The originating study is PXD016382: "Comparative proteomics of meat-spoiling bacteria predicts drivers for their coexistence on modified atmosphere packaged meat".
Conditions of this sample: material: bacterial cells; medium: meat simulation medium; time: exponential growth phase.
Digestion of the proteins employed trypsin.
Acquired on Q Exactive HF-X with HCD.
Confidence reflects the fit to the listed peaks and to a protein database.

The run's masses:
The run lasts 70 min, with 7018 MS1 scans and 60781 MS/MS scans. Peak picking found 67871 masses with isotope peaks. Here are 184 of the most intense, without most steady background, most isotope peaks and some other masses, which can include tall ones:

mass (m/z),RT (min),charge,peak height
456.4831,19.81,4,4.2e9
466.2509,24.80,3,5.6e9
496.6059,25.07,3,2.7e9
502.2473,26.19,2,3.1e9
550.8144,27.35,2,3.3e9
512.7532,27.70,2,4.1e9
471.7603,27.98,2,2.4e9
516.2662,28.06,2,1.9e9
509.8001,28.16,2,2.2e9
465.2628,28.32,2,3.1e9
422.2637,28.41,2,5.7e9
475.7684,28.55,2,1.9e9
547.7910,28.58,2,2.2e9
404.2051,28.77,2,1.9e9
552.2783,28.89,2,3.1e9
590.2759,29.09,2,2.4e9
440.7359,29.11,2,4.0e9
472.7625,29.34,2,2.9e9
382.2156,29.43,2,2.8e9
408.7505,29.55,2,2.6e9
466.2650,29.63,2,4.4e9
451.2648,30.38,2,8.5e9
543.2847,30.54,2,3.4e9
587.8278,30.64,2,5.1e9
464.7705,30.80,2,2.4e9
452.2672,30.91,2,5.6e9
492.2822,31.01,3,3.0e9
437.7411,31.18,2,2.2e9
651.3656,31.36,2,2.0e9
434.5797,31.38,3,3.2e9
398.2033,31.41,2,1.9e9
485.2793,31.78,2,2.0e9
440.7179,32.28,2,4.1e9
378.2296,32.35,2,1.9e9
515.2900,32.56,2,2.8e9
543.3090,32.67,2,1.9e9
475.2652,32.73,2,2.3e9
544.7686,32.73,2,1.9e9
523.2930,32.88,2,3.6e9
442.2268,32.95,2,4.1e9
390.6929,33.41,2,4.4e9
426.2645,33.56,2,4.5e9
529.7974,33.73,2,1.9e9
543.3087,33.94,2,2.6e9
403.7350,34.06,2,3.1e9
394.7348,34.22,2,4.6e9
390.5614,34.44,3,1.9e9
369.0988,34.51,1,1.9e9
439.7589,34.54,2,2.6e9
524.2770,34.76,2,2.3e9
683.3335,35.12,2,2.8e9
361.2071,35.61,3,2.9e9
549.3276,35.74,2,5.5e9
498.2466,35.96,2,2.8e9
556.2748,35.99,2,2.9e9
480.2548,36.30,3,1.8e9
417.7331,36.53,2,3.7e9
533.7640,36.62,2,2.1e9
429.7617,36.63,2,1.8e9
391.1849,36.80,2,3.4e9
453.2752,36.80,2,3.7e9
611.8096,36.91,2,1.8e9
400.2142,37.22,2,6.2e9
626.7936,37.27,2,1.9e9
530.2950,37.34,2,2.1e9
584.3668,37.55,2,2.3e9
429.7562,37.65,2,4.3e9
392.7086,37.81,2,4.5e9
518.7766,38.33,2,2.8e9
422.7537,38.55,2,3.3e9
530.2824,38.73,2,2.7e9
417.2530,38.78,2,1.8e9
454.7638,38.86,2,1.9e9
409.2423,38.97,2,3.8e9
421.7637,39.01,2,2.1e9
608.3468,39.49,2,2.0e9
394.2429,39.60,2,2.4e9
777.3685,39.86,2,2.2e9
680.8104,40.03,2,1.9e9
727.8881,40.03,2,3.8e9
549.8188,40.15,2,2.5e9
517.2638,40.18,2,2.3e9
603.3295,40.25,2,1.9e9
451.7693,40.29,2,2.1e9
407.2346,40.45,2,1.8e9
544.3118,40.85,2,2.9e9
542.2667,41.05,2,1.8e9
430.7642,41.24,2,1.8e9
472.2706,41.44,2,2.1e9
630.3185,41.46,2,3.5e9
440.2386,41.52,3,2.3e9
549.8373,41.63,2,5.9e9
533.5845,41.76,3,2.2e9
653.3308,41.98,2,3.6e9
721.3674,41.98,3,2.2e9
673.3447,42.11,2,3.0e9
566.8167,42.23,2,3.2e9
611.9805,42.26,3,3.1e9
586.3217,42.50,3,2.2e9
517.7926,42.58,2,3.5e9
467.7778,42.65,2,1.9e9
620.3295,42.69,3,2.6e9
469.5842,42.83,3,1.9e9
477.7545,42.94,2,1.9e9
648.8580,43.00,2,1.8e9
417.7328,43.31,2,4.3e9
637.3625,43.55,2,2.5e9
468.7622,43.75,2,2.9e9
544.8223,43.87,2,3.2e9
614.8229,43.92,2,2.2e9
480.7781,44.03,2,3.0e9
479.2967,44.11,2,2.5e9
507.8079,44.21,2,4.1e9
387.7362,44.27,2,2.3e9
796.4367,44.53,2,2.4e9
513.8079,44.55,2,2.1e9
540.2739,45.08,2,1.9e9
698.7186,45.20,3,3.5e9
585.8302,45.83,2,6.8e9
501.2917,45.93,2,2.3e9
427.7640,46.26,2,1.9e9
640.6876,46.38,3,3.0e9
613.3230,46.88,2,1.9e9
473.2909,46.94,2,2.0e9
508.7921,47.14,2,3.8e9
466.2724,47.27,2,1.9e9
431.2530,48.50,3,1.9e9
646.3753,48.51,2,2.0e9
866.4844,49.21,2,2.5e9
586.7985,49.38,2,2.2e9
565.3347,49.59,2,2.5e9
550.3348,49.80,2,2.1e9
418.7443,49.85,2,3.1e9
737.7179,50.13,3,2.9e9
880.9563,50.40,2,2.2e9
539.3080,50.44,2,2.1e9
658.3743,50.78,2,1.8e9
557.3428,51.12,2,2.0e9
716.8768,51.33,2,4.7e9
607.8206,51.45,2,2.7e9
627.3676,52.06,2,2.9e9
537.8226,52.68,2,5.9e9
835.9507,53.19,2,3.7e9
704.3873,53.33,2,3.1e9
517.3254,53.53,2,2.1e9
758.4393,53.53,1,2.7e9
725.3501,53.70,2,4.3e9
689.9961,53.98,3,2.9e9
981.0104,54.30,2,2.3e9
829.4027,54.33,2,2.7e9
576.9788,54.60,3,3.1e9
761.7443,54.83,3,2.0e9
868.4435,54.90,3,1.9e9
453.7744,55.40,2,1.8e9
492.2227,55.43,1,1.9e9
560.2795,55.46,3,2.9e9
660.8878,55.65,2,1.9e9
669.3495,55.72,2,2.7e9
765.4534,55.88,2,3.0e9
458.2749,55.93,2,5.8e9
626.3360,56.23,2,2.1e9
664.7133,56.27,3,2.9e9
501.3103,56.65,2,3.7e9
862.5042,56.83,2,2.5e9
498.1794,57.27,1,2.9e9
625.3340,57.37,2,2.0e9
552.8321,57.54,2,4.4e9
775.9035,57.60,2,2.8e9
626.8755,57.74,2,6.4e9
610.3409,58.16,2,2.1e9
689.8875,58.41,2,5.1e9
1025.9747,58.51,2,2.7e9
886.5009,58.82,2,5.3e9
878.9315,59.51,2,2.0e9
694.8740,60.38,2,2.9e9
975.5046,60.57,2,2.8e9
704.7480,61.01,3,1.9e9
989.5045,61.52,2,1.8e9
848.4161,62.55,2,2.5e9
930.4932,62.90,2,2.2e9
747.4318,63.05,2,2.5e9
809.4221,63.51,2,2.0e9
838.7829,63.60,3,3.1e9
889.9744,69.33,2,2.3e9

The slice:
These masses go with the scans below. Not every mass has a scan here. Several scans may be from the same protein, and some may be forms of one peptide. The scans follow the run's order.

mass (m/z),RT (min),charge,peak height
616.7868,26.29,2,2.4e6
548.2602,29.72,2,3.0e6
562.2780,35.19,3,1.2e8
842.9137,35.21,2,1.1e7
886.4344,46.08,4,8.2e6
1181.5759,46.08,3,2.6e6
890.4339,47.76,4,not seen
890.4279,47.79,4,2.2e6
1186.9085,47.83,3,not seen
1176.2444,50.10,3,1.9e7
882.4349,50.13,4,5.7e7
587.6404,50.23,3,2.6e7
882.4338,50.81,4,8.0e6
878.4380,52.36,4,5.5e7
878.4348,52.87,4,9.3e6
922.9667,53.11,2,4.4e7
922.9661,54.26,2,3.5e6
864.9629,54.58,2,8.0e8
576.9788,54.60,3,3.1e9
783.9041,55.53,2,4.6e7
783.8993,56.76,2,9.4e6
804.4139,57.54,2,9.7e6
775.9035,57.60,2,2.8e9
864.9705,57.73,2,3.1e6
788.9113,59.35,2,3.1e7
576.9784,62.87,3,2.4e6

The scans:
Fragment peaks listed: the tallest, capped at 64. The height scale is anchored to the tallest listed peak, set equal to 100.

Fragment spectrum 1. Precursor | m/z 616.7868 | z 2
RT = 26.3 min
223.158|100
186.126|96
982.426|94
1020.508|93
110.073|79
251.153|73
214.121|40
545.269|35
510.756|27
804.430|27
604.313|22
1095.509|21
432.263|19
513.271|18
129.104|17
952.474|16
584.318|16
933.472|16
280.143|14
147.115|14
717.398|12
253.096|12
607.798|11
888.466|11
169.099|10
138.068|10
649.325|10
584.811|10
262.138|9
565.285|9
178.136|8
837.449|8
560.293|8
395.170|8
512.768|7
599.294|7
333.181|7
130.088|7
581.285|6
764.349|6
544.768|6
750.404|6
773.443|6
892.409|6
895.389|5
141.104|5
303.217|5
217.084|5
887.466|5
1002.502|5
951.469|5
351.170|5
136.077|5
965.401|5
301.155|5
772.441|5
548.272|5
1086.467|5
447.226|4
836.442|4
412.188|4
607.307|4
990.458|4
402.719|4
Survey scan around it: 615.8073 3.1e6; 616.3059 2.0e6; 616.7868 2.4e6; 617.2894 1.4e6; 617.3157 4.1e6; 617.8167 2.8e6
What each peak is:
- y1 +K, 147.115
- y2 +D, 262.138
- y3 +A, 333.181
- y4 +N, 447.226
- y5 +T, 548.272
- y6 +T, 649.325
- y7 +D, 764.349
- y8 +M, 895.389
- y9 +S, 982.426
- y10 +I, 1095.509
- b2 +HI, 251.153
- b10, 1086.467
- y1-H2O, 129.104
- y1-NH3, 130.088
- y9-NH3, 965.401
- a2, 223.158
- immonium H, 110.073
Interpretation: HISMDTTNADK
ID confidence: near certain
Runners-up: nothing close
From: VOC family protein (KII88_01870, A0AB35FXA3)

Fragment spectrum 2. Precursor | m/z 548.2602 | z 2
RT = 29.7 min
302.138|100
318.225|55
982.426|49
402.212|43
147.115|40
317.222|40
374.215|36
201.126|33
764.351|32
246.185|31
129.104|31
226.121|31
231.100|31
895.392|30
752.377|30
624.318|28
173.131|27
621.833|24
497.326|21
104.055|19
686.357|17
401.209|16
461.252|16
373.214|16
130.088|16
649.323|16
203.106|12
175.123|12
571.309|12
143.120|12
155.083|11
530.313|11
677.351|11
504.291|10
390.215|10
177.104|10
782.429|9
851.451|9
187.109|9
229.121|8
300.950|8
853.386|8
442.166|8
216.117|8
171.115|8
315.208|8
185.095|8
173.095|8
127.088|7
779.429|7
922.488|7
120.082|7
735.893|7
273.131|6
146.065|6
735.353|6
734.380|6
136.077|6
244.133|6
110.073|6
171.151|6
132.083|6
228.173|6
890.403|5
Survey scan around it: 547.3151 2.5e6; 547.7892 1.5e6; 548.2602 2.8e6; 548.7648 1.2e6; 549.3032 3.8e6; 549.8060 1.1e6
Compared with scan 1, this peptide measures about 137.05 Da lighter. Shared peaks include that scan's y1, y6, y7, y8 and y9.
What each peak is:
- y1 +K, 147.115
- y6, 649.323
- y7 +D, 764.351
- y8 +M, 895.392
- y9 +S, 982.426
- b2 +IS, 201.126
- y1-H2O, 129.104
- y1-NH3, 130.088
- y2-H2O, 244.133
- a2, 173.131
- immonium M, 104.055
Interpretation: ISMDTTNADK
ID confidence: near certain
Runners-up: nothing close
From: VOC family protein (KII88_01870, A0AB35FXA3)

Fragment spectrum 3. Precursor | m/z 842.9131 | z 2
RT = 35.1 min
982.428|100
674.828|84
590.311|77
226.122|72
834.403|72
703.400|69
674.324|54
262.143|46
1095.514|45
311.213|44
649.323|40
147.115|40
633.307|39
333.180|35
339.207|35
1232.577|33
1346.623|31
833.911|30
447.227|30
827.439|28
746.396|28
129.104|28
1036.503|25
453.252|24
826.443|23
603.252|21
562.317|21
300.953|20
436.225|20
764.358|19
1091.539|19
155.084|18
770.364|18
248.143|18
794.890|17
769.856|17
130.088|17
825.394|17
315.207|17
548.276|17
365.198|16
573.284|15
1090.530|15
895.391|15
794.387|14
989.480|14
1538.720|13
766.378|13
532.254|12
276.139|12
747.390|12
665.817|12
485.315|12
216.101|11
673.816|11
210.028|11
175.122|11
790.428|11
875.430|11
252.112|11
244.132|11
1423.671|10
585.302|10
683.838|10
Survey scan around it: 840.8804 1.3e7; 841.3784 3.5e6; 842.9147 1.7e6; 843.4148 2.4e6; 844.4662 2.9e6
Against scan 1, this peptide measures about 452.25 Da heavier. Recurring here: that scan's y3, y4, y5, y6, y7, y8, y9 and y10. Moved by the same mass: that scan's b2 to 703.400 (b7 here), b10 to 1538.720 (b15 here).
What each peak is:
- y1 +K, 147.115
- y2 +D, 262.143
- y3 +A, 333.180
- y4 +N, 447.227
- y5 +T, 548.276
- y6 +T, 649.323
- y7 +D, 764.358
- y8 +M, 895.391
- y9 +S, 982.428
- y10 +I, 1095.514
- y11 +H, 1232.577
- y12 +N, 1346.623
- y12++, 673.816
- y15++ +GAI, 794.387
- b2 +PG, 155.084
- b3 +A, 226.122
- b4 +I, 339.207
- b5 +N, 453.252
- b6 +H, 590.311
- b7 +I, 703.400
- b8 +S, 790.428
- b10 +MD, 1036.503
- b14, 1423.671
- b15 +D, 1538.720
- b15++, 769.856
- y1-H2O, 129.104
- y1-NH3, 130.088
- y2-H2O, 244.132
- b5-NH3, 436.225
- b6-NH3, 573.284
- a4, 311.213
- a6, 562.317
- prec-H2O++, 833.911
- prec-NH3++, 834.403
- int. TN, 216.101
- int. NH, 252.112
- int. INH, 365.198
- b15++ 13C, 770.364
- y15++ 13C, 794.890
Interpretation: PGAINHISMDTTNADK
ID confidence: near certain
Runners-up: nothing close
From: VOC family protein (KII88_01870, A0AB35FXA3)

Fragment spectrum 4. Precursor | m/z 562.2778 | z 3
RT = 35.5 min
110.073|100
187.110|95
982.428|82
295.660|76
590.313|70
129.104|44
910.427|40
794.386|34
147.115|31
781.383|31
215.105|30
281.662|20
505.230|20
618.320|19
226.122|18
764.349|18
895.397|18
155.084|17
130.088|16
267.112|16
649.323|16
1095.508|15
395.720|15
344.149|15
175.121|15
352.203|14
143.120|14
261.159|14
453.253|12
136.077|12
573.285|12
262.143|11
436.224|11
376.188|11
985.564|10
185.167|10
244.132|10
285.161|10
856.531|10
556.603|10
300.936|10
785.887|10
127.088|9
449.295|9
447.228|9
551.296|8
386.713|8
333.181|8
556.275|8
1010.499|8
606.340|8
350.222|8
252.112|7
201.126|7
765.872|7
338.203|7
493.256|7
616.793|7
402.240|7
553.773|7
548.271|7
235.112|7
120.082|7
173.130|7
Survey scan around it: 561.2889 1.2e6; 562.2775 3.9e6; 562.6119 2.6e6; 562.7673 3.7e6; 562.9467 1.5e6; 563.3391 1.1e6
Same neutral mass as scan 3, at another charge and at about the same time. Shared peaks include that scan's y4, y5, y6, y7, y8, y9, y10 and y15++.
What each peak is:
- y1 +K, 147.115
- y2 +D, 262.143
- y3 +A, 333.181
- y4 +N, 447.228
- y5 +T, 548.271
- y6 +T, 649.323
- y7 +D, 764.349
- y8 +M, 895.397
- y9 +S, 982.428
- y10 +I, 1095.508
- y11++ +H, 616.793
- y14++ +AIN, 765.872
- y15++ +G, 794.386
- b2 +PG, 155.084
- b3 +A, 226.122
- b5 +IN, 453.253
- b6 +H, 590.313
- b6++, 295.660
- b7++ +I, 352.203
- b8++ +S, 395.720
- y1-H2O, 129.104
- y1-NH3, 130.088
- y2-H2O, 244.132
- b5-NH3, 436.224
- b6-NH3, 573.285
- b8-H2O++, 386.713
- a2, 127.088
- prec-H2O+++, 556.275
- prec-NH3+++, 556.603
- int. IS-CO, 173.130
- int. IS, 201.126
- int. NH, 252.112
- immonium H, 110.073
Interpretation: PGAINHISMDTTNADK
ID confidence: near certain
Runners-up: nothing close
From: VOC family protein (KII88_01870, A0AB35FXA3)

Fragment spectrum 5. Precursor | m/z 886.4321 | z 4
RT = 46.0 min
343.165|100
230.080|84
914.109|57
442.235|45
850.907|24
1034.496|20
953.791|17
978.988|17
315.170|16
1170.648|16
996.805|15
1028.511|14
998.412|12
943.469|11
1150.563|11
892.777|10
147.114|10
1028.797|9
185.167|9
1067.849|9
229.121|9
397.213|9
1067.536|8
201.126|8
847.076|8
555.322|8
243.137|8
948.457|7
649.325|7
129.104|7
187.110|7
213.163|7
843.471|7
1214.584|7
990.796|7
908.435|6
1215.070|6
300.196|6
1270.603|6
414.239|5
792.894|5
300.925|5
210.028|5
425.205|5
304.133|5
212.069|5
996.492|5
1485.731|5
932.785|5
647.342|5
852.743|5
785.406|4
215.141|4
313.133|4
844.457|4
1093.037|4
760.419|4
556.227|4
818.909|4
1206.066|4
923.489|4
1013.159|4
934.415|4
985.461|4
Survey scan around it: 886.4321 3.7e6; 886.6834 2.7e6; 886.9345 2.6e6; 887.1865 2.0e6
What each peak is:
- y1 +K, 147.114
- y6, 649.325
- y9 +SM[+15.9949]D, 998.412
- y16++, 850.907
- y18++ +GK, 943.469
- y19++ +A, 978.988
- y20++ +V, 1028.511
- y21++ +E, 1093.037
- y22++ +D, 1150.563
- y23++ +Q, 1214.584
- y24+++ +Q, 852.743
- y26+++ +TW[+15.9949], 953.791
- y27+++ +E, 996.805
- y29+++ +VI, 1067.536
- b2 +DN, 230.080
- b3 +L, 343.165
- b4 +V, 442.235
- b5 +I, 555.322
- b7 +ET, 785.406
- b19++, 1034.496
- y1-H2O, 129.104
- y16-CH4SO++, 818.909
- y23-NH3++, 1206.066
- b2-H2O, 212.069
- b4-NH3, 425.205
- a3, 315.170
- a4, 414.239
- int. LV-CO, 185.167
- int. IS, 201.126
- int. LV, 213.163
- int. IE-CO, 215.141
- int. EV, 229.121
- int. IE, 243.137
- int. TW[+15.9949], 304.133
Interpretation: DNLVIETW[+15.9949]QQDEVAGKPGAINHISM[+15.9949]DTTNADK
ID confidence: very likely
Runners-up: nothing close
From: VOC family protein (KII88_01870, A0AB35FXA3)

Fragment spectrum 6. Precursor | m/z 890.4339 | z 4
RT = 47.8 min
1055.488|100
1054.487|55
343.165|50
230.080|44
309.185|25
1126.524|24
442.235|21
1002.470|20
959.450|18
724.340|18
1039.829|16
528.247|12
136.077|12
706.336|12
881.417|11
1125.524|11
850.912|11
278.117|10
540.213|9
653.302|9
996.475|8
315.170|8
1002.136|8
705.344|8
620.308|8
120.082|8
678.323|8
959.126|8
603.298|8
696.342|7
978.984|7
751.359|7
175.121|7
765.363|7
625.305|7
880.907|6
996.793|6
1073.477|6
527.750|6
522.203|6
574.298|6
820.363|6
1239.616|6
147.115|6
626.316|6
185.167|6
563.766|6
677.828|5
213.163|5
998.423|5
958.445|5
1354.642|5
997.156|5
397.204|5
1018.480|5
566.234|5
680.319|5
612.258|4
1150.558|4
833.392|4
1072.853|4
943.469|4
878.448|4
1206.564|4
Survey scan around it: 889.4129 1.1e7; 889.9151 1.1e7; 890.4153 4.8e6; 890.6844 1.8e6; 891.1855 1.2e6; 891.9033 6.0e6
What each peak is:
- y1 +K, 147.115
- y9, 998.423
- y16++, 850.912
- y18++ +GK, 943.469
- y19++ +A, 978.984
- y22++ +DEV, 1150.558
- y26+++, 959.126
- y27+++ +E, 1002.136
- y28+++ +I, 1039.829
- y29+++ +V, 1072.853
- b2 +DN, 230.080
- b3 +L, 343.165
- b4 +V, 442.235
- y14-NH3++, 765.363
- a3, 315.170
- y27+++ 13C, 1002.470
Interpretation: DNLVIETW[+31.9898]QQDEVAGKPGAINHISM[+15.9949]DTTNADK
ID confidence: long shot
Runners-up: nothing close
From: VOC family protein (KII88_01870, A0AB35FXA3), if the peptide is right

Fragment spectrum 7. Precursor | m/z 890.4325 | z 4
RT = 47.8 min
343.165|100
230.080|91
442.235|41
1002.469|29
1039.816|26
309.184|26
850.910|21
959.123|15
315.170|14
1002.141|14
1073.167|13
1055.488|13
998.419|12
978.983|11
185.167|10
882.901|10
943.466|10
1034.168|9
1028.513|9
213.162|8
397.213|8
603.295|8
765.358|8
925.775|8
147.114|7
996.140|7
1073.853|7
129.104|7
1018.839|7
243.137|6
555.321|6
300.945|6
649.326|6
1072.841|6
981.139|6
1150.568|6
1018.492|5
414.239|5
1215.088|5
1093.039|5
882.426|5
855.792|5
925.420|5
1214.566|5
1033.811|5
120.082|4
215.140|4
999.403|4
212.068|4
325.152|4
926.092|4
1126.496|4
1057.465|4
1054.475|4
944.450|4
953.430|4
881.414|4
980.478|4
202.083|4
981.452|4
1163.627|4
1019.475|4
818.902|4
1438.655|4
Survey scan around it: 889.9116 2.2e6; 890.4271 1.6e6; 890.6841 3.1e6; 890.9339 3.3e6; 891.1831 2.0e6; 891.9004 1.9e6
What each peak is:
- y1 +K, 147.114
- y6, 649.326
- y9 +SM[+15.9949]D, 998.419
- y16++, 850.910
- y18++ +GK, 943.466
- y19++ +A, 978.983
- y20++ +V, 1028.513
- y21++ +E, 1093.039
- y22++ +D, 1150.568
- y23++ +Q, 1214.566
- y25+++ +W[+31.9898]Q, 925.420
- y26+++ +T, 959.123
- y27+++ +E, 1002.141
- y28+++ +I, 1039.816
- y29+++ +V, 1072.841
- b2 +DN, 230.080
- b3 +L, 343.165
- b4 +V, 442.235
- b5 +I, 555.321
- y1-H2O, 129.104
- y14-NH3++, 765.358
- y16-CH4SO++, 818.902
- b2-H2O, 212.068
- b3-H2O, 325.152
- a2, 202.083
- a3, 315.170
- a4, 414.239
- int. LV-CO, 185.167
- int. LV, 213.162
- int. IE-CO, 215.140
- int. IE, 243.137
- y27+++ 13C, 1002.469
- y29+++ 13C, 1073.167
Interpretation: DNLVIETW[+31.9898]QQDEVAGKPGAINHISM[+15.9949]DTTNADK
ID confidence: long shot
Runners-up: nothing close
From: VOC family protein (KII88_01870, A0AB35FXA3), if the peptide is right

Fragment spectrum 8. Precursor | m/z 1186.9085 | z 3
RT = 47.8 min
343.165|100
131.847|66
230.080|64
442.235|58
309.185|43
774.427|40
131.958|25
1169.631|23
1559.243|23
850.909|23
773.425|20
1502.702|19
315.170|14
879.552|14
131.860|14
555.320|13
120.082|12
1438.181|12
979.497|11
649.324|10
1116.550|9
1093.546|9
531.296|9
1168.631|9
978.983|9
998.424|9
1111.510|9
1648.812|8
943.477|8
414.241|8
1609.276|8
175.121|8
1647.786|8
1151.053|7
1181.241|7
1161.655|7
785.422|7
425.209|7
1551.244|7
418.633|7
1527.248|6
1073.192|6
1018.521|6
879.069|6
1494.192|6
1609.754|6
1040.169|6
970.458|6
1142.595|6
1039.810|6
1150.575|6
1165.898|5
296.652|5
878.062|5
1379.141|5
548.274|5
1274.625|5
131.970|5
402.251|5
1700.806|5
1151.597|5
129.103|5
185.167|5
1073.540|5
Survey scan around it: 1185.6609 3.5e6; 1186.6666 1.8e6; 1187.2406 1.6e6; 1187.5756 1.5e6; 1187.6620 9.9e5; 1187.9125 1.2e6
What each peak is:
- y5, 548.274
- y6 +T, 649.324
- y9 +SM[+15.9949]D, 998.424
- y10 +I, 1111.510
- y16, 1700.806
- y16++, 850.909
- y18++ +GK, 943.477
- y19++ +A, 978.983
- y26++, 1438.181
- y27++ +E, 1502.702
- y28++ +I, 1559.243
- b2 +DN, 230.080
- b3 +L, 343.165
- b4 +V, 442.235
- b5 +I, 555.320
- y1-H2O, 129.103
- y25-NH3++, 1379.141
- y27-NH3++, 1494.192
- y28-CH4SO++, 1527.248
- b4-NH3, 425.209
- a3, 315.170
- a4, 414.241
- prec-NH3+++, 1181.241
Interpretation: DNLVIETW[+31.9898]QQDEVAGKPGAINHISM[+15.9949]DTTNADK
ID confidence: long shot
Runners-up: nothing close
From: VOC family protein (KII88_01870, A0AB35FXA3), if the peptide is right

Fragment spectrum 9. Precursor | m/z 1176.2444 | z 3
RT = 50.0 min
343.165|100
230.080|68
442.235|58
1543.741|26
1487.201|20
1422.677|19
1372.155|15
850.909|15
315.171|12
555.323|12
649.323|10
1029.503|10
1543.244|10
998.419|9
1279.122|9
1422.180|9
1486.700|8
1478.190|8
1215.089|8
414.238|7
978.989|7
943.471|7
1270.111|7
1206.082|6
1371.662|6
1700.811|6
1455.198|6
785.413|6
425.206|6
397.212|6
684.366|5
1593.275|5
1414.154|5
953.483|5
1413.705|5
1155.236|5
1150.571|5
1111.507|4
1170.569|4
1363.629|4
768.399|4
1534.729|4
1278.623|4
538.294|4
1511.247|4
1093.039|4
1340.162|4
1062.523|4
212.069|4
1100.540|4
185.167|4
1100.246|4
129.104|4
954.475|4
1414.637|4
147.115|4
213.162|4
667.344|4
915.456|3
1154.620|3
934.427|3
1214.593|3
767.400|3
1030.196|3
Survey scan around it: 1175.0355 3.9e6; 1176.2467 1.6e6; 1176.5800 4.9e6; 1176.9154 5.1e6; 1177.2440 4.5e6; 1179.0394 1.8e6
Relative to scan 5, this peptide measures about 15.99 Da lighter. Recurring here: that scan's y1, y6, y9, y16++, y18++, y19++, y21++ and y23++.
What each peak is:
- y1 +K, 147.115
- y6, 649.323
- y9 +SM[+15.9949]D, 998.419
- y10 +I, 1111.507
- y16, 1700.811
- y16++, 850.909
- y18++ +GK, 943.471
- y19++ +A, 978.989
- y21++ +EV, 1093.039
- y23++ +QD, 1214.593
- y24++ +Q, 1278.623
- y25++ +W, 1371.662
- y26++ +T, 1422.180
- y27++ +E, 1486.700
- y28++ +I, 1543.244
- b2 +DN, 230.080
- b3 +L, 343.165
- b4 +V, 442.235
- b5 +I, 555.323
- b6 +E, 684.366
- b7 +T, 785.413
- y1-H2O, 129.104
- y9-CH4SO, 934.427
- y23-NH3++, 1206.082
- y24-NH3++, 1270.111
- y27-NH3++, 1478.190
- y28-CH4SO++, 1511.247
- y28-NH3++, 1534.729
- b2-H2O, 212.069
- b4-NH3, 425.206
- b5-NH3, 538.294
- b6-NH3, 667.344
- b7-H2O, 767.400
- b8-H2O, 953.483
- b8-NH3, 954.475
- a3, 315.171
- a4, 414.238
- prec-NH3+++, 1170.569
- int. LV-CO, 185.167
- int. LV, 213.162
- y23++ 13C, 1215.089
- y24++ 13C, 1279.122
- y25++ 13C, 1372.155
- y26++ 13C, 1422.677
- y27++ 13C, 1487.201
- y28++ 13C, 1543.741
Interpretation: DNLVIETWQQDEVAGKPGAINHISM[+15.9949]DTTNADK
ID confidence: near certain
Runners-up: nothing close
From: VOC family protein (KII88_01870, A0AB35FXA3)

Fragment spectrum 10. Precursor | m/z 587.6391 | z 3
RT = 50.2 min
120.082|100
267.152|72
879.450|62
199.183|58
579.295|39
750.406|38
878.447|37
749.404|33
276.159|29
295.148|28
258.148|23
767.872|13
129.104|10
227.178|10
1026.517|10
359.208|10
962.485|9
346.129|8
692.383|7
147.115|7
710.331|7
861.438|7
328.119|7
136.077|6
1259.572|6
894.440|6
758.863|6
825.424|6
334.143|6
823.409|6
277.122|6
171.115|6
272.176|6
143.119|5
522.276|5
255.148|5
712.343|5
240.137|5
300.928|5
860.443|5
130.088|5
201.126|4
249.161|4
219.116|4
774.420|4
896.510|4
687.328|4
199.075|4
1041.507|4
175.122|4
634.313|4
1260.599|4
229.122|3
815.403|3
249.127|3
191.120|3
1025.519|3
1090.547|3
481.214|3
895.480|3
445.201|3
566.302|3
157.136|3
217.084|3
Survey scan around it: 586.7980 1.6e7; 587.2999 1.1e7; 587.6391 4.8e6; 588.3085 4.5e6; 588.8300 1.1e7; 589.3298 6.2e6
What each peak is:
- y1 +K, 147.115
- y2 +E, 276.159
- y5 +AFW[+31.9898], 712.343
- y6 +L, 825.424
- y7 +H, 962.485
- y8 +Q, 1090.547
- y12++, 767.872
- b2 +LI, 227.178
- y1-H2O, 129.104
- y1-NH3, 130.088
- y2-H2O, 258.148
- y12-H2O++, 758.863
- y13-H2O++, 815.403
- a2, 199.183
- int. DTE-H2O, 328.119
- int. DTE, 346.129
- int. DTEV, 445.201
- immonium F, 120.082
Interpretation: LIDTEVQHLAFW[+31.9898]EK
ID confidence: very likely
Runners-up: nothing close
From: VOC family protein (KII88_01870, A0AB35FXA3)

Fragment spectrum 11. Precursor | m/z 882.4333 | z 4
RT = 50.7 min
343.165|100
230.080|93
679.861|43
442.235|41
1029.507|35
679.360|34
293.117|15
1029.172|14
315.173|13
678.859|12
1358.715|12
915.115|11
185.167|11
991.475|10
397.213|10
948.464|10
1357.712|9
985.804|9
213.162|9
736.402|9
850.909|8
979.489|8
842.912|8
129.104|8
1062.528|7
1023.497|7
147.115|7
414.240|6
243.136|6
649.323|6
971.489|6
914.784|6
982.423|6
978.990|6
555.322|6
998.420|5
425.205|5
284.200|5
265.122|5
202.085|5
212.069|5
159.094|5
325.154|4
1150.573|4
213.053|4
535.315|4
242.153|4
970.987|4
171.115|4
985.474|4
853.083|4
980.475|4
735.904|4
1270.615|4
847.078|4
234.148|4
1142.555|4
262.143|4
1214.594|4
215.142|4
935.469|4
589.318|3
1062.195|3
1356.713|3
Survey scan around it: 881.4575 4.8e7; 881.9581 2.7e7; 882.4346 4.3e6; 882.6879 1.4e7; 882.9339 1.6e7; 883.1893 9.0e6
Same neutral mass as scan 9, at another charge. Recurring here: scan 9's b4, b5, y1, y6, y9, y16++, y19++ and y23++.
What each peak is:
- y1 +K, 147.115
- y2 +D, 262.143
- y6, 649.323
- y9 +SM[+15.9949]D, 998.420
- y16++, 850.909
- y19++ +AGK, 978.990
- y22++ +DEV, 1150.573
- y23++ +Q, 1214.594
- y25+++ +WQ, 914.784
- y26+++ +T, 948.464
- y27+++ +E, 991.475
- y28+++ +I, 1029.172
- y29+++ +V, 1062.195
- b2 +DN, 230.080
- b3 +L, 343.165
- b4 +V, 442.235
- b5 +I, 555.322
- b8 +ETW, 971.489
- y1-H2O, 129.104
- b2-H2O, 212.069
- b2-NH3, 213.053
- b3-H2O, 325.154
- b4-NH3, 425.205
- a2, 202.085
- a3, 315.173
- a4, 414.240
- int. VA, 171.115
- int. LV-CO, 185.167
- int. LV, 213.162
- int. IE-CO, 215.142
- int. GAI, 242.153
- int. IE, 243.136
- immonium W, 159.094
- y25+++ 13C, 915.115
- y19++ 13C, 979.489
- y28+++ 13C, 1029.507
- y29+++ 13C, 1062.528
Interpretation: DNLVIETWQQDEVAGKPGAINHISM[+15.9949]DTTNADK
ID confidence: very likely
Runners-up: nothing close
From: VOC family protein (KII88_01870, A0AB35FXA3)

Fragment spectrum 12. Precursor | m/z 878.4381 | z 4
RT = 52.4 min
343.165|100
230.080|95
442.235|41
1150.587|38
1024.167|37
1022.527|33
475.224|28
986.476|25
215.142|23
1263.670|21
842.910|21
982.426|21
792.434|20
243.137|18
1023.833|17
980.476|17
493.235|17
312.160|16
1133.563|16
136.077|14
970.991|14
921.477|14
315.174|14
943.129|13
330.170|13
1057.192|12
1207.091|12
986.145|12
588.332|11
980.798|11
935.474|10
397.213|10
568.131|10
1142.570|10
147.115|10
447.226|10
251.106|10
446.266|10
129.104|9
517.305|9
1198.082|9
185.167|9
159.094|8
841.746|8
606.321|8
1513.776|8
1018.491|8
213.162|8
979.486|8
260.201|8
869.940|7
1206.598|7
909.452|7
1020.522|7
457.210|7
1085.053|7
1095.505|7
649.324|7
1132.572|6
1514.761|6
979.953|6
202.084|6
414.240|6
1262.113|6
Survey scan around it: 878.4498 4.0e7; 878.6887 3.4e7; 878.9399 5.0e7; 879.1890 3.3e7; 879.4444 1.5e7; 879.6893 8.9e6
Compared with scan 11, this peptide measures about 15.98 Da lighter. Recurring here: that scan's b2, b3, b4, y1 and y6. Shifted by that mass, divided by the ion's charge: that scan's y9 to 982.426, y16++ to 842.910, y19++ to 970.991, y22++ to 1142.570, y23++ to 1206.598.
What each peak is:
- y1 +K, 147.115
- y4 +NAD, 447.226
- y6 +TT, 649.324
- y9 +SMD, 982.426
- y10 +I, 1095.505
- y16++, 842.910
- y18++ +GK, 935.474
- y19++ +A, 970.991
- y20++ +V, 1020.522
- y21++ +E, 1085.053
- y22++ +D, 1142.570
- y23++ +Q, 1206.598
- y25+++ +WQ, 909.452
- y26+++ +T, 943.129
- y27+++ +E, 986.145
- y28+++ +I, 1023.833
- y31+++ +NLV, 1132.572
- b2 +DN, 230.080
- b3 +L, 343.165
- b4 +V, 442.235
- y1-H2O, 129.104
- y22-H2O++, 1133.563
- y23-NH3++, 1198.082
- y24-NH3++, 1262.113
- a2, 202.084
- a3, 315.174
- a4, 414.240
- int. LV-CO, 185.167
- int. LV, 213.162
- int. IE-CO, 215.142
- int. IE, 243.137
- immonium W, 159.094
- y27+++ 13C, 986.476
- y28+++ 13C, 1024.167
- y23++ 13C, 1207.091
Interpretation: DNLVIETWQQDEVAGKPGAINHISMDTTNADK
ID confidence: near certain
Runners-up: nothing close
From: VOC family protein (KII88_01870, A0AB35FXA3)

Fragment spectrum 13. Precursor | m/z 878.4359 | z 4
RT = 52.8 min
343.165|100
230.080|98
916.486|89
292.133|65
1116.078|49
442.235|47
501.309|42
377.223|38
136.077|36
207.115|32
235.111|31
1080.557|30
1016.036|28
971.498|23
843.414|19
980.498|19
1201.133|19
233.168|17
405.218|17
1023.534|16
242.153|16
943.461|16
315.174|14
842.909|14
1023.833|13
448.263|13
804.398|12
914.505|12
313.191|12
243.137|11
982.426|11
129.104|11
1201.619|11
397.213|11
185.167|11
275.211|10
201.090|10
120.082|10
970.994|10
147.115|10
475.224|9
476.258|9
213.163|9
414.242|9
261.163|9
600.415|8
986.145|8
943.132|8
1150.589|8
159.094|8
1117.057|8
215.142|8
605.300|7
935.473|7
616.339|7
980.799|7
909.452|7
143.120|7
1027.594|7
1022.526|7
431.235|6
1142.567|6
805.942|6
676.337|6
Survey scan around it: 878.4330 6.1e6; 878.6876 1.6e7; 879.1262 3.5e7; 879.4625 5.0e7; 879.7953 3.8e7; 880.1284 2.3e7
Same precursor as scan 12 and at about the same time. The peaks in common include that scan's y16++, y18++, y19++, y22++, y25+++, y26+++, y27+++ and y28+++.
What each peak is:
- y1 +K, 147.115
- y9, 982.426
- y16++, 842.909
- y18++ +GK, 935.473
- y19++ +A, 970.994
- y22++ +DEV, 1142.567
- y25+++ +WQQ, 909.452
- y26+++ +T, 943.132
- y27+++ +E, 986.145
- y28+++ +I, 1023.833
- b2 +DN, 230.080
- b3 +L, 343.165
- b4 +V, 442.235
- b8, 971.498
- y1-H2O, 129.104
- a3, 315.174
- a4, 414.242
- int. GAI, 242.153
- immonium W, 159.094
- y16++ 13C, 843.414
- y26+++ 13C, 943.461
Interpretation: DNLVIETWQQDEVAGKPGAINHISMDTTNADK
ID confidence: very likely
Runners-up: nothing close
From: VOC family protein (KII88_01870, A0AB35FXA3)
Likely co-fragmented peptide: YAGLAEAQPEFTTTQLANLDPEKK (3+), giving b2 235.111, y2 275.211, b3 292.133, b4 405.218, b5 476.258, y4 501.309, b6 605.300, y5 616.339, b7 676.337, b8 804.398, y8 914.505, y9 1027.594

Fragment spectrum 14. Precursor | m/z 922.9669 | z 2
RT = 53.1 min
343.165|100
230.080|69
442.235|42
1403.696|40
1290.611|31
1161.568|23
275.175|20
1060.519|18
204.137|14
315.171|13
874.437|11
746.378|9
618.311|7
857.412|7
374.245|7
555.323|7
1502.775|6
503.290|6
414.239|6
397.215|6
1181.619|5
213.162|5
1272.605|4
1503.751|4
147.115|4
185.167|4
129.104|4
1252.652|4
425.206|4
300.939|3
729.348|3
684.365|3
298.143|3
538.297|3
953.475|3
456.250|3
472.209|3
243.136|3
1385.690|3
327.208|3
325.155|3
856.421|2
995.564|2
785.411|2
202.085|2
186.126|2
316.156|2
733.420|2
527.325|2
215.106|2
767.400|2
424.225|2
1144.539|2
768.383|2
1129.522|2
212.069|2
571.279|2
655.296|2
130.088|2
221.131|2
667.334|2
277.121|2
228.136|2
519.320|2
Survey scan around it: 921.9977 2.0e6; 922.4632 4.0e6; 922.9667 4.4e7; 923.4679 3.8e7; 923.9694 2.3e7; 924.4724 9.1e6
Relative to scan 13, this peptide measures about 1665.80 Da lighter. Shared peaks include scan 13's b2, b3, b4 and y1.
What each peak is:
- y1 +K, 147.115
- y2 +G, 204.137
- y3 +A, 275.175
- y4 +V, 374.245
- y5 +E, 503.290
- y6 +D, 618.311
- y7 +Q, 746.378
- y8 +Q, 874.437
- y9 +W, 1060.519
- y10 +T, 1161.568
- y11 +E, 1290.611
- y12 +I, 1403.696
- y13 +V, 1502.775
- b2 +DN, 230.080
- b3 +L, 343.165
- b4 +V, 442.235
- b5 +I, 555.323
- b6 +E, 684.365
- b7 +T, 785.411
- y1-H2O, 129.104
- y1-NH3, 130.088
- y2-H2O, 186.126
- y7-NH3, 729.348
- y8-H2O, 856.421
- y8-NH3, 857.412
- y10-NH3, 1144.539
- y11-H2O, 1272.605
- y12-H2O, 1385.690
- b2-H2O, 212.069
- b3-H2O, 325.155
- b4-H2O, 424.225
- b4-NH3, 425.206
- b5-NH3, 538.297
- b6-NH3, 667.334
- b7-H2O, 767.400
- b7-NH3, 768.383
- a2, 202.085
- a3, 315.171
- a4, 414.239
- a5, 527.325
- int. LV-CO, 185.167
- int. LV, 213.162
- int. NL, 228.136
- int. IE, 243.136
- int. NLV, 327.208
- int. QDEV, 472.209
Interpretation: DNLVIETWQQDEVAGK
ID confidence: near certain
Runners-up: nothing close
From: VOC family protein (KII88_01870, A0AB35FXA3)

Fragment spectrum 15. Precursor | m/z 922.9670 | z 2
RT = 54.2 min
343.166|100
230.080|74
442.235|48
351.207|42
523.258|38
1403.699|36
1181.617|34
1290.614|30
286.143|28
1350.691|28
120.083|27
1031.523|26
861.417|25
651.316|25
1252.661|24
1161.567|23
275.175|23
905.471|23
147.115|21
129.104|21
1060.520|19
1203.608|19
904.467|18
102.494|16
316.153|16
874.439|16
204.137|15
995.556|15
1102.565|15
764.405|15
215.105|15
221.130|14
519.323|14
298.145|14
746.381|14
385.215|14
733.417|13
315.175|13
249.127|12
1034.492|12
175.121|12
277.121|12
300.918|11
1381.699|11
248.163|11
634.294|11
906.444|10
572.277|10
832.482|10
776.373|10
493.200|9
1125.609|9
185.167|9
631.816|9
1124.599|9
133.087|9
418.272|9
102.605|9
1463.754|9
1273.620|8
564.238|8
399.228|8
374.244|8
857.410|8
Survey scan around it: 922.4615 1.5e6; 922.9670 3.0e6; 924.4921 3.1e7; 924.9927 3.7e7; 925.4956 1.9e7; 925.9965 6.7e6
Same precursor as scan 14. Shared peaks include that scan's y3, y4, y7, y8, y9, y10, y11 and y12.
What each peak is:
- y1 +K, 147.115
- y2 +G, 204.137
- y3 +A, 275.175
- y4 +V, 374.244
- y7 +QDE, 746.381
- y8 +Q, 874.439
- y9 +W, 1060.520
- y10 +T, 1161.567
- y11 +E, 1290.614
- y12 +I, 1403.699
- b2 +DN, 230.080
- b3 +L, 343.166
- b4 +V, 442.235
- y1-H2O, 129.104
- y8-NH3, 857.410
- y10-H2O++, 572.277
Interpretation: DNLVIETWQQDEVAGK
ID confidence: near certain
Runners-up: nothing close
From: VOC family protein (KII88_01870, A0AB35FXA3)

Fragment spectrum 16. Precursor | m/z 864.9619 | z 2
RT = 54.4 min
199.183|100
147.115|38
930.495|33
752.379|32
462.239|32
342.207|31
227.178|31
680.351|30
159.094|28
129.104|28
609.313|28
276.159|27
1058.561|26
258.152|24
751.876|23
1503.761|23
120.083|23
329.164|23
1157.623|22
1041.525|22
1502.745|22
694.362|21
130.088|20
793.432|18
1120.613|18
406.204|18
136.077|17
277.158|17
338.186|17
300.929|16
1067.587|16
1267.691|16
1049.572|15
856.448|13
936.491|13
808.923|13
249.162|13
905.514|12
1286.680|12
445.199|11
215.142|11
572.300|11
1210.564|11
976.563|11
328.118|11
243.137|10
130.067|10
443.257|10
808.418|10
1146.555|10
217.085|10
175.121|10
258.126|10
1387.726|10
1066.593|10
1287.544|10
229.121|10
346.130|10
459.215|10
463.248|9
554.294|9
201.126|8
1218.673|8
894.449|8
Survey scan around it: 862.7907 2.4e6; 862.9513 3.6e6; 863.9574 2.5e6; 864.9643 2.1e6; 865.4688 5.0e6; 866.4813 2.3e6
Against scan 10, the neutral mass is about 31.99 Da lighter. The peaks in common include that scan's b2, y1 and y2. Shifted by that mass, divided by the ion's charge: that scan's y5 to 680.351, y6 to 793.432, y7 to 930.495, y8 to 1058.561, y12++ to 751.876.
What each peak is:
- y1 +K, 147.115
- y2 +E, 276.159
- y3 +W, 462.239
- y4 +F, 609.313
- y5 +A, 680.351
- y6 +L, 793.432
- y7 +H, 930.495
- y8 +Q, 1058.561
- y9 +V, 1157.623
- y10 +E, 1286.680
- y11 +T, 1387.726
- y11++, 694.362
- y12 +D, 1502.745
- y12++, 751.876
- y13++ +I, 808.418
- b2 +LI, 227.178
- b3 +D, 342.207
- b4 +T, 443.257
- b5 +E, 572.300
- b8 +VQH, 936.491
- b9 +L, 1049.572
- b10 +A, 1120.613
- b11 +F, 1267.691
- y1-H2O, 129.104
- y1-NH3, 130.088
- y2-H2O, 258.152
- y8-NH3, 1041.525
- b5-H2O, 554.294
- a2, 199.183
- prec-NH3++, 856.448
- int. ID-CO, 201.126
- int. DT, 217.085
- int. ID, 229.121
- int. DTE-H2O, 328.118
- int. DTE, 346.130
- int. DTEV, 445.199
- int. IDTE, 459.215
- immonium F, 120.083
- immonium W, 159.094
- y12++ 13C, 752.379
- y13++ 13C, 808.923
Interpretation: LIDTEVQHLAFWEK
ID confidence: near certain
Runners-up: nothing close
From: VOC family protein (KII88_01870, A0AB35FXA3)

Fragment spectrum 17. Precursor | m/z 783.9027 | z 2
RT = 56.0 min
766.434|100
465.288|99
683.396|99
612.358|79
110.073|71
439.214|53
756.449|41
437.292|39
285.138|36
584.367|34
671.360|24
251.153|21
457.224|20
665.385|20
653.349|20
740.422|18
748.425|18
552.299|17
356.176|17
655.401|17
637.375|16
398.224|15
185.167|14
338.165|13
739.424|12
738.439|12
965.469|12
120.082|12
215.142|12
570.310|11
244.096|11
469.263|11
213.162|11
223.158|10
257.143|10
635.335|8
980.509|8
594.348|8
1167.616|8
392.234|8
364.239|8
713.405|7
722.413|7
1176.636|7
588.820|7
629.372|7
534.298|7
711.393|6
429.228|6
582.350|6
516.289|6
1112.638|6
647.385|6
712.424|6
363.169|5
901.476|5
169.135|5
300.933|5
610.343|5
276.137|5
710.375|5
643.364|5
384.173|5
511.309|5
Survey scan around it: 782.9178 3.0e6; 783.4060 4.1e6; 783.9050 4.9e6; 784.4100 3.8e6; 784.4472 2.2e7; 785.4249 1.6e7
What each peak is:
- y5, 710.375
- y8 +GNV, 980.509
- y10 +PV, 1176.636
- y10++, 588.820
- b3 +AGD, 244.096
- y10-CH4SO, 1112.638
- immonium F, 120.082
Interpretation: AGDFPVGNVIFM[+15.9949]QR
ID confidence: very likely
Runners-up: nothing close
From: VOC family protein (KII88_01870, A0AB35FXA3)

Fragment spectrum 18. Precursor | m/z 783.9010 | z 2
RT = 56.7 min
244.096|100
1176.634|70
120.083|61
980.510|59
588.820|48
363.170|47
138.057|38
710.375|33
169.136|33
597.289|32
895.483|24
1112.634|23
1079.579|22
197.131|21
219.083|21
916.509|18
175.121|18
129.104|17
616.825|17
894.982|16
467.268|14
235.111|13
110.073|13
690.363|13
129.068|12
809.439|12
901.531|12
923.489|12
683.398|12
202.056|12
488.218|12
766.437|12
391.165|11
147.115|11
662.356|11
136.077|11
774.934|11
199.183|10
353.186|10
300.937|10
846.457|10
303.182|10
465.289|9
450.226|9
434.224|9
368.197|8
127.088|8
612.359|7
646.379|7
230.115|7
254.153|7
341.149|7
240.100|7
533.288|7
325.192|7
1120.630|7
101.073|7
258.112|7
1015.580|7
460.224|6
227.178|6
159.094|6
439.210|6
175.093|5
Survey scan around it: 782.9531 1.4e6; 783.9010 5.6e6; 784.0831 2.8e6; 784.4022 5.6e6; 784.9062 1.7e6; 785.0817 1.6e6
Same precursor as scan 17. Shared peaks include that scan's b3, y5, y8, y10 and y10++.
What each peak is:
- y1 +R, 175.121
- y2 +Q, 303.182
- y4 +FM[+15.9949], 597.289
- y5 +I, 710.375
- y6 +V, 809.439
- y7 +N, 923.489
- y8 +G, 980.510
- y9 +V, 1079.579
- y10 +P, 1176.634
- y10++, 588.820
- y11++ +F, 662.356
- b2 +AG, 129.068
- b3 +D, 244.096
- b4 +F, 391.165
- b5 +P, 488.218
- y4-CH4SO, 533.288
- y5-CH4SO, 646.379
- y8-CH4SO, 916.509
- y9-CH4SO, 1015.580
- y10-CH4SO, 1112.634
- a2, 101.073
- a4, 363.170
- a5, 460.224
- int. PV-CO, 169.136
- int. PV, 197.131
- int. PVG, 254.153
- int. PVGN, 368.197
- int. PVGNV, 467.268
- immonium F, 120.083
Interpretation: AGDFPVGNVIFM[+15.9949]QR
ID confidence: near certain
Runners-up: nothing close
From: VOC family protein (KII88_01870, A0AB35FXA3)

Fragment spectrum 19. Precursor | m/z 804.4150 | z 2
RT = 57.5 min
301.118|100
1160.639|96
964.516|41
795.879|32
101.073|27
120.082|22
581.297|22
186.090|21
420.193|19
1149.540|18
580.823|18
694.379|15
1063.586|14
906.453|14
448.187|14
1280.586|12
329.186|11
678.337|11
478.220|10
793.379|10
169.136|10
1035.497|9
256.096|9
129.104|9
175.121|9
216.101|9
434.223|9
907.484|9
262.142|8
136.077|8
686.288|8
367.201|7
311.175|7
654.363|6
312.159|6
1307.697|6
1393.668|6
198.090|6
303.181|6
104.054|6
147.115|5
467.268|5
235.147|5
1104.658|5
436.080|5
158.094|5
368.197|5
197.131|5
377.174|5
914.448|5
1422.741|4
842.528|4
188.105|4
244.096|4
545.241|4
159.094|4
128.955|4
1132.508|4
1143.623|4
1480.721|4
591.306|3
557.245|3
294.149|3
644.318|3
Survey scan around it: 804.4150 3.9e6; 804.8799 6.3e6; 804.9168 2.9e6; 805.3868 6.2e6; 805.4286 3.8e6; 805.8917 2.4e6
Against scan 18, this peptide measures about 41.03 Da heavier. Recurring here: scan 18's y1 and y2. Shifted by that mass: that scan's y7 to 964.516 (y8 here).
What each peak is:
- y1 +R, 175.121
- y2 +Q, 303.181
- y3 +M, 434.223
- y4 +F, 581.297
- y5 +I, 694.379
- y8 +GNV, 964.516
- y9 +V, 1063.586
- y10 +P, 1160.639
- y10++, 580.823
- y11++ +F, 654.363
- y12 +D, 1422.741
- b2 +[+57.0215]-AG, 186.090
- b3 +D, 301.118
- b4 +F, 448.187
- b5 +P, 545.241
- b6 +V, 644.318
- b9 +GNV, 914.448
- a1, 101.073
- a2, 158.094
- a4, 420.193
- int. PV-CO, 169.136
- int. PV, 197.131
- int. PVGN, 368.197
- int. PVGNV, 467.268
- immonium M, 104.054
- immonium F, 120.082
Interpretation: [+57.0215]-AGDFPVGNVIFMQR
ID confidence: likely
Runners-up: nothing close
From: VOC family protein (KII88_01870, A0AB35FXA3), if the peptide is right

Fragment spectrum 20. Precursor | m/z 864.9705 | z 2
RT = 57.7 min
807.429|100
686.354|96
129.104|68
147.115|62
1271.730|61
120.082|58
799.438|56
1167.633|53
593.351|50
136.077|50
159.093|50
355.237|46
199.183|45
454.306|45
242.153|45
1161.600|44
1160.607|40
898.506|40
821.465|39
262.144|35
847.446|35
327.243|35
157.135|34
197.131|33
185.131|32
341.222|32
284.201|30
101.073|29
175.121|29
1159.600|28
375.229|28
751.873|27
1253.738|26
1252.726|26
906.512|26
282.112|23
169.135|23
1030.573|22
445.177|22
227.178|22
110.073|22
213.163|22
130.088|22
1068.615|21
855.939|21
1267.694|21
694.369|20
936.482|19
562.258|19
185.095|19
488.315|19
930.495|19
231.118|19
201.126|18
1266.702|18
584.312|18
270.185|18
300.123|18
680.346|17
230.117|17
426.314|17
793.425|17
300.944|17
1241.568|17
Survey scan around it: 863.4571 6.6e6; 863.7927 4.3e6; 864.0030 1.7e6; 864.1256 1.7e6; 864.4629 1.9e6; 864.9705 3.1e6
The same precursor as scan 16, but 3 min later. Recurring here: that scan's b8, b11, y1, y5, y6, y7, y11++ and y12++.
What each peak is:
- y1 +K, 147.115
- y5, 680.346
- y6 +L, 793.425
- y7 +H, 930.495
- y11++, 694.369
- y12++ +D, 751.873
- b2 +LI, 227.178
- b7, 799.438
- b8 +H, 936.482
- b11 +LAF, 1267.694
- y1-H2O, 129.104
- y1-NH3, 130.088
- a2, 199.183
- prec-H2O++, 855.939
- immonium Q, 101.073
- immonium H, 110.073
- immonium F, 120.082
- immonium W, 159.093
Interpretation: LIDTEVQHLAFWEK
ID confidence: very likely
Runners-up: nothing close
From: VOC family protein (KII88_01870, A0AB35FXA3)

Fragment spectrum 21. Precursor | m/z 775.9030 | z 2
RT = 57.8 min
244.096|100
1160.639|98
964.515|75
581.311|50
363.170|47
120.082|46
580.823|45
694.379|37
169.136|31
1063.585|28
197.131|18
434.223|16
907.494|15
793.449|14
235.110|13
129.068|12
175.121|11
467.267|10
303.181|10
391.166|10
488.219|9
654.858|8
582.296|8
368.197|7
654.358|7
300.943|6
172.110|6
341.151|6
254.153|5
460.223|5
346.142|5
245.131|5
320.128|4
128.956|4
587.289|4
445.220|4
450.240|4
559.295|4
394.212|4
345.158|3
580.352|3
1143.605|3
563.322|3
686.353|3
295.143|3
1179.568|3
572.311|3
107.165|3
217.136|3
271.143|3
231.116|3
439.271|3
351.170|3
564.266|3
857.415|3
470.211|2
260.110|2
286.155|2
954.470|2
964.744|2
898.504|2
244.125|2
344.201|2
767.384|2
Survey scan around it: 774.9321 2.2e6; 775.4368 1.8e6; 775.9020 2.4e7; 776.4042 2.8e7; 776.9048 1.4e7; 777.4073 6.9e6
Relative to scan 18, this peptide measures about 16.00 Da lighter. The peaks in common include that scan's b2, b3, b4, b5, y1 and y2. Moved by the same mass: scan 18's y5 to 694.379, y6 to 793.449, y7 to 907.494, y8 to 964.515, y9 to 1063.585.
What each peak is:
- y1 +R, 175.121
- y2 +Q, 303.181
- y3 +M, 434.223
- y5 +IF, 694.379
- y6 +V, 793.449
- y7 +N, 907.494
- y8 +G, 964.515
- y9 +V, 1063.585
- y10 +P, 1160.639
- y10++, 580.823
- y11++ +F, 654.358
- b2 +AG, 129.068
- b3 +D, 244.096
- b4 +F, 391.166
- b5 +P, 488.219
- b6 +V, 587.289
- y2-NH3, 286.155
- y4-NH3, 564.266
- y10-NH3, 1143.605
- y10-NH3++, 572.311
- b5-H2O, 470.211
- a4, 363.170
- a5, 460.223
- a6, 559.295
- prec-NH3++, 767.384
- int. PV-CO, 169.136
- int. PV, 197.131
- int. FP-CO, 217.136
- int. FP, 245.131
- int. PVG, 254.153
- int. MQ, 260.110
- int. VGN, 271.143
- int. GDF, 320.128
- int. FPV, 344.201
- int. PVGN, 368.197
- int. PVGNV, 467.267
- int. PVGNVI, 580.352
- immonium F, 120.082
- y11++ 13C, 654.858
Interpretation: AGDFPVGNVIFMQR
ID confidence: near certain
Runners-up: nothing close
From: VOC family protein (KII88_01870, A0AB35FXA3)

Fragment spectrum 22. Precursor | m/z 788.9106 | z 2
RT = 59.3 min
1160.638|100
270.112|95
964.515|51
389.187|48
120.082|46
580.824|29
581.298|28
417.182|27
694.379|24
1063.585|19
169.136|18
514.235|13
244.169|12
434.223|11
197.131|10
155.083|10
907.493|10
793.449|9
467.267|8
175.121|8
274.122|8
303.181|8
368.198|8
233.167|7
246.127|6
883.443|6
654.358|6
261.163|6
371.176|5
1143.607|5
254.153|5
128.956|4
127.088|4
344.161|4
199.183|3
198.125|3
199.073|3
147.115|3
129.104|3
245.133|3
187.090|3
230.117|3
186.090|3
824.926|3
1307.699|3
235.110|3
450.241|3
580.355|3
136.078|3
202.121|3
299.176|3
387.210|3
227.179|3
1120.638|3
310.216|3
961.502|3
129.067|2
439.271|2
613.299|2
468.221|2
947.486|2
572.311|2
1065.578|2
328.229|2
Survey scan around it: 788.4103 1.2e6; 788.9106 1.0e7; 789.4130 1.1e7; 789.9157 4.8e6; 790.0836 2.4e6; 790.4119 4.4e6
Compared with scan 21, the neutral mass is about 26.02 Da heavier. The peaks in common include scan 21's y5, y6, y7, y8, y9, y10, y10++ and y11++. Shifted by that mass: scan 21's b2 to 155.083, b3 to 270.112, b4 to 417.182, b5 to 514.235.
What each peak is:
- y1 +R, 175.121
- y2 +Q, 303.181
- y3 +M, 434.223
- y4 +F, 581.298
- y5 +I, 694.379
- y6 +V, 793.449
- y7 +N, 907.493
- y8 +G, 964.515
- y9 +V, 1063.585
- y10 +P, 1160.638
- y10++, 580.824
- y11 +F, 1307.699
- y11++, 654.358
- b2 +[+26.0157]-AG, 155.083
- b3 +D, 270.112
- b4 +F, 417.182
- b5 +P, 514.235
- b9, 883.443
- y8-NH3, 947.486
- y10-NH3, 1143.607
- y10-NH3++, 572.311
- a2, 127.088
- a4, 389.187
- int. PV-CO, 169.136
- int. PV, 197.131
- int. IF-CO, 233.167
- int. FP, 245.133
- int. PVG, 254.153
- int. IF, 261.163
- int. PVGN, 368.198
- int. PVGNV, 467.267
- int. PVGNVI, 580.355
- immonium F, 120.082
Interpretation: [+26.0157]-AGDFPVGNVIFMQR
ID confidence: very likely
Runners-up: nothing close
From: VOC family protein (KII88_01870, A0AB35FXA3)

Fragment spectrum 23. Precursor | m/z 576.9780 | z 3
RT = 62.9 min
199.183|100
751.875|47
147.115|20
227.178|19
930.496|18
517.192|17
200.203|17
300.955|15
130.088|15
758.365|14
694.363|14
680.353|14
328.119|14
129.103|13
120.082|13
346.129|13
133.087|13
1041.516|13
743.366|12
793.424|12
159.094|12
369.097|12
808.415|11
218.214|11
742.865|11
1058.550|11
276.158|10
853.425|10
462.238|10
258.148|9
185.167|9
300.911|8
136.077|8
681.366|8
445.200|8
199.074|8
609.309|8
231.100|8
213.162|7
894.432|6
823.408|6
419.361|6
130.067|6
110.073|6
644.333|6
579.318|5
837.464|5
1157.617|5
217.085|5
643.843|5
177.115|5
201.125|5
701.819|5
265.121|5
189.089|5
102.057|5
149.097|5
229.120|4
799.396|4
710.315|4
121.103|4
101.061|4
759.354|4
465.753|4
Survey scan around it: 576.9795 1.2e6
Same neutral mass as scan 16, at another charge, but 9 min later. The peaks in common include scan 16's y5, y6, y7, y8, y9, y11++, y12++ and y13++.
What each peak is:
- y1 +K, 147.115
- y2 +E, 276.158
- y3 +W, 462.238
- y4 +F, 609.309
- y5 +A, 680.353
- y6 +L, 793.424
- y7 +H, 930.496
- y7++, 465.753
- y8 +Q, 1058.550
- y9 +V, 1157.617
- y9++, 579.318
- y10++ +E, 643.843
- y11++ +T, 694.363
- y12++ +D, 751.875
- y13++ +I, 808.415
- b2 +LI, 227.178
- y1-H2O, 129.103
- y1-NH3, 130.088
- y2-H2O, 258.148
- y2-NH3++, 130.067
- y8-NH3, 1041.516
- y12-H2O++, 742.865
- y12-NH3++, 743.366
- y13-H2O++, 799.396
- a2, 199.183
- int. DT-CO, 189.089
- int. DT-H2O, 199.074
- int. ID-CO, 201.125
- int. DT, 217.085
- int. ID, 229.120
- int. TE, 231.100
- int. DTE-H2O, 328.119
- int. DTE, 346.129
- int. DTEV, 445.200
- immonium E, 102.057
- immonium H, 110.073
- immonium F, 120.082
- immonium W, 159.094
Interpretation: LIDTEVQHLAFWEK
ID confidence: near certain
Runners-up: nothing close
From: VOC family protein (KII88_01870, A0AB35FXA3)

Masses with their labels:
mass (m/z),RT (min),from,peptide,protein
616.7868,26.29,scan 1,HISMDTTNADK,VOC family protein (A0AB35FXA3)
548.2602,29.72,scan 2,ISMDTTNADK,VOC family protein (A0AB35FXA3)
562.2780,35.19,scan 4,PGAINHISMDTTNADK,VOC family protein (A0AB35FXA3)
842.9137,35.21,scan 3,PGAINHISMDTTNADK,VOC family protein (A0AB35FXA3)
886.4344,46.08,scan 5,DNLVIETW[+15.9949]QQDEVAGKPGAINHISM[+15.9949]DTTNADK,VOC family protein (A0AB35FXA3)
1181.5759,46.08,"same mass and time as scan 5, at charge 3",DNLVIETW[+15.9949]QQDEVAGKPGAINHISM[+15.9949]DTTNADK,VOC family protein (A0AB35FXA3)
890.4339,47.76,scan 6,DNLVIETW[+31.9898]QQDEVAGKPGAINHISM[+15.9949]DTTNADK (only a guess),"VOC family protein (A0AB35FXA3), if the peptide is right"
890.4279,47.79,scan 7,DNLVIETW[+31.9898]QQDEVAGKPGAINHISM[+15.9949]DTTNADK (only a guess),"VOC family protein (A0AB35FXA3), if the peptide is right"
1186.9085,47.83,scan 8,DNLVIETW[+31.9898]QQDEVAGKPGAINHISM[+15.9949]DTTNADK (only a guess),"VOC family protein (A0AB35FXA3), if the peptide is right"
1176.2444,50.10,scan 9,DNLVIETWQQDEVAGKPGAINHISM[+15.9949]DTTNADK,VOC family protein (A0AB35FXA3)
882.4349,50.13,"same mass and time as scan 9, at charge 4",DNLVIETWQQDEVAGKPGAINHISM[+15.9949]DTTNADK,VOC family protein (A0AB35FXA3)
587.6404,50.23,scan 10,LIDTEVQHLAFW[+31.9898]EK,VOC family protein (A0AB35FXA3)
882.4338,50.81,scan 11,DNLVIETWQQDEVAGKPGAINHISM[+15.9949]DTTNADK,VOC family protein (A0AB35FXA3)
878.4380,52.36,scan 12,DNLVIETWQQDEVAGKPGAINHISMDTTNADK,VOC family protein (A0AB35FXA3)
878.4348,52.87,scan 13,DNLVIETWQQDEVAGKPGAINHISMDTTNADK,VOC family protein (A0AB35FXA3)
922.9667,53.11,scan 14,DNLVIETWQQDEVAGK,VOC family protein (A0AB35FXA3)
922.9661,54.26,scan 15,DNLVIETWQQDEVAGK,VOC family protein (A0AB35FXA3)
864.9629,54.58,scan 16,LIDTEVQHLAFWEK,VOC family protein (A0AB35FXA3)
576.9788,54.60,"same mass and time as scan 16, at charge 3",LIDTEVQHLAFWEK,VOC family protein (A0AB35FXA3)
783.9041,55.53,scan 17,AGDFPVGNVIFM[+15.9949]QR,VOC family protein (A0AB35FXA3)
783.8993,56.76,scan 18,AGDFPVGNVIFM[+15.9949]QR,VOC family protein (A0AB35FXA3)
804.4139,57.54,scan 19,[+57.0215]-AGDFPVGNVIFMQR (uncertain),"VOC family protein (A0AB35FXA3), if the peptide is right"
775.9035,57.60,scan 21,AGDFPVGNVIFMQR,VOC family protein (A0AB35FXA3)
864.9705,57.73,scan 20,LIDTEVQHLAFWEK,VOC family protein (A0AB35FXA3)
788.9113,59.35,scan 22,[+26.0157]-AGDFPVGNVIFMQR,VOC family protein (A0AB35FXA3)
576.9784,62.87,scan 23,LIDTEVQHLAFWEK,VOC family protein (A0AB35FXA3)

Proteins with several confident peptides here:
- Scans 1, 2, 3, 4, 5, 9, 10, 11, 12, 13, 14, 15, 16, 17, 18, 20, 21, 22 and 23: 7 peptides of VOC family protein (KII88_01870, A0AB35FXA3). These scans cover residues 35-80 and 92-105 of its 127 residues. Scans 6, 7, 8 and 19 may belong here too.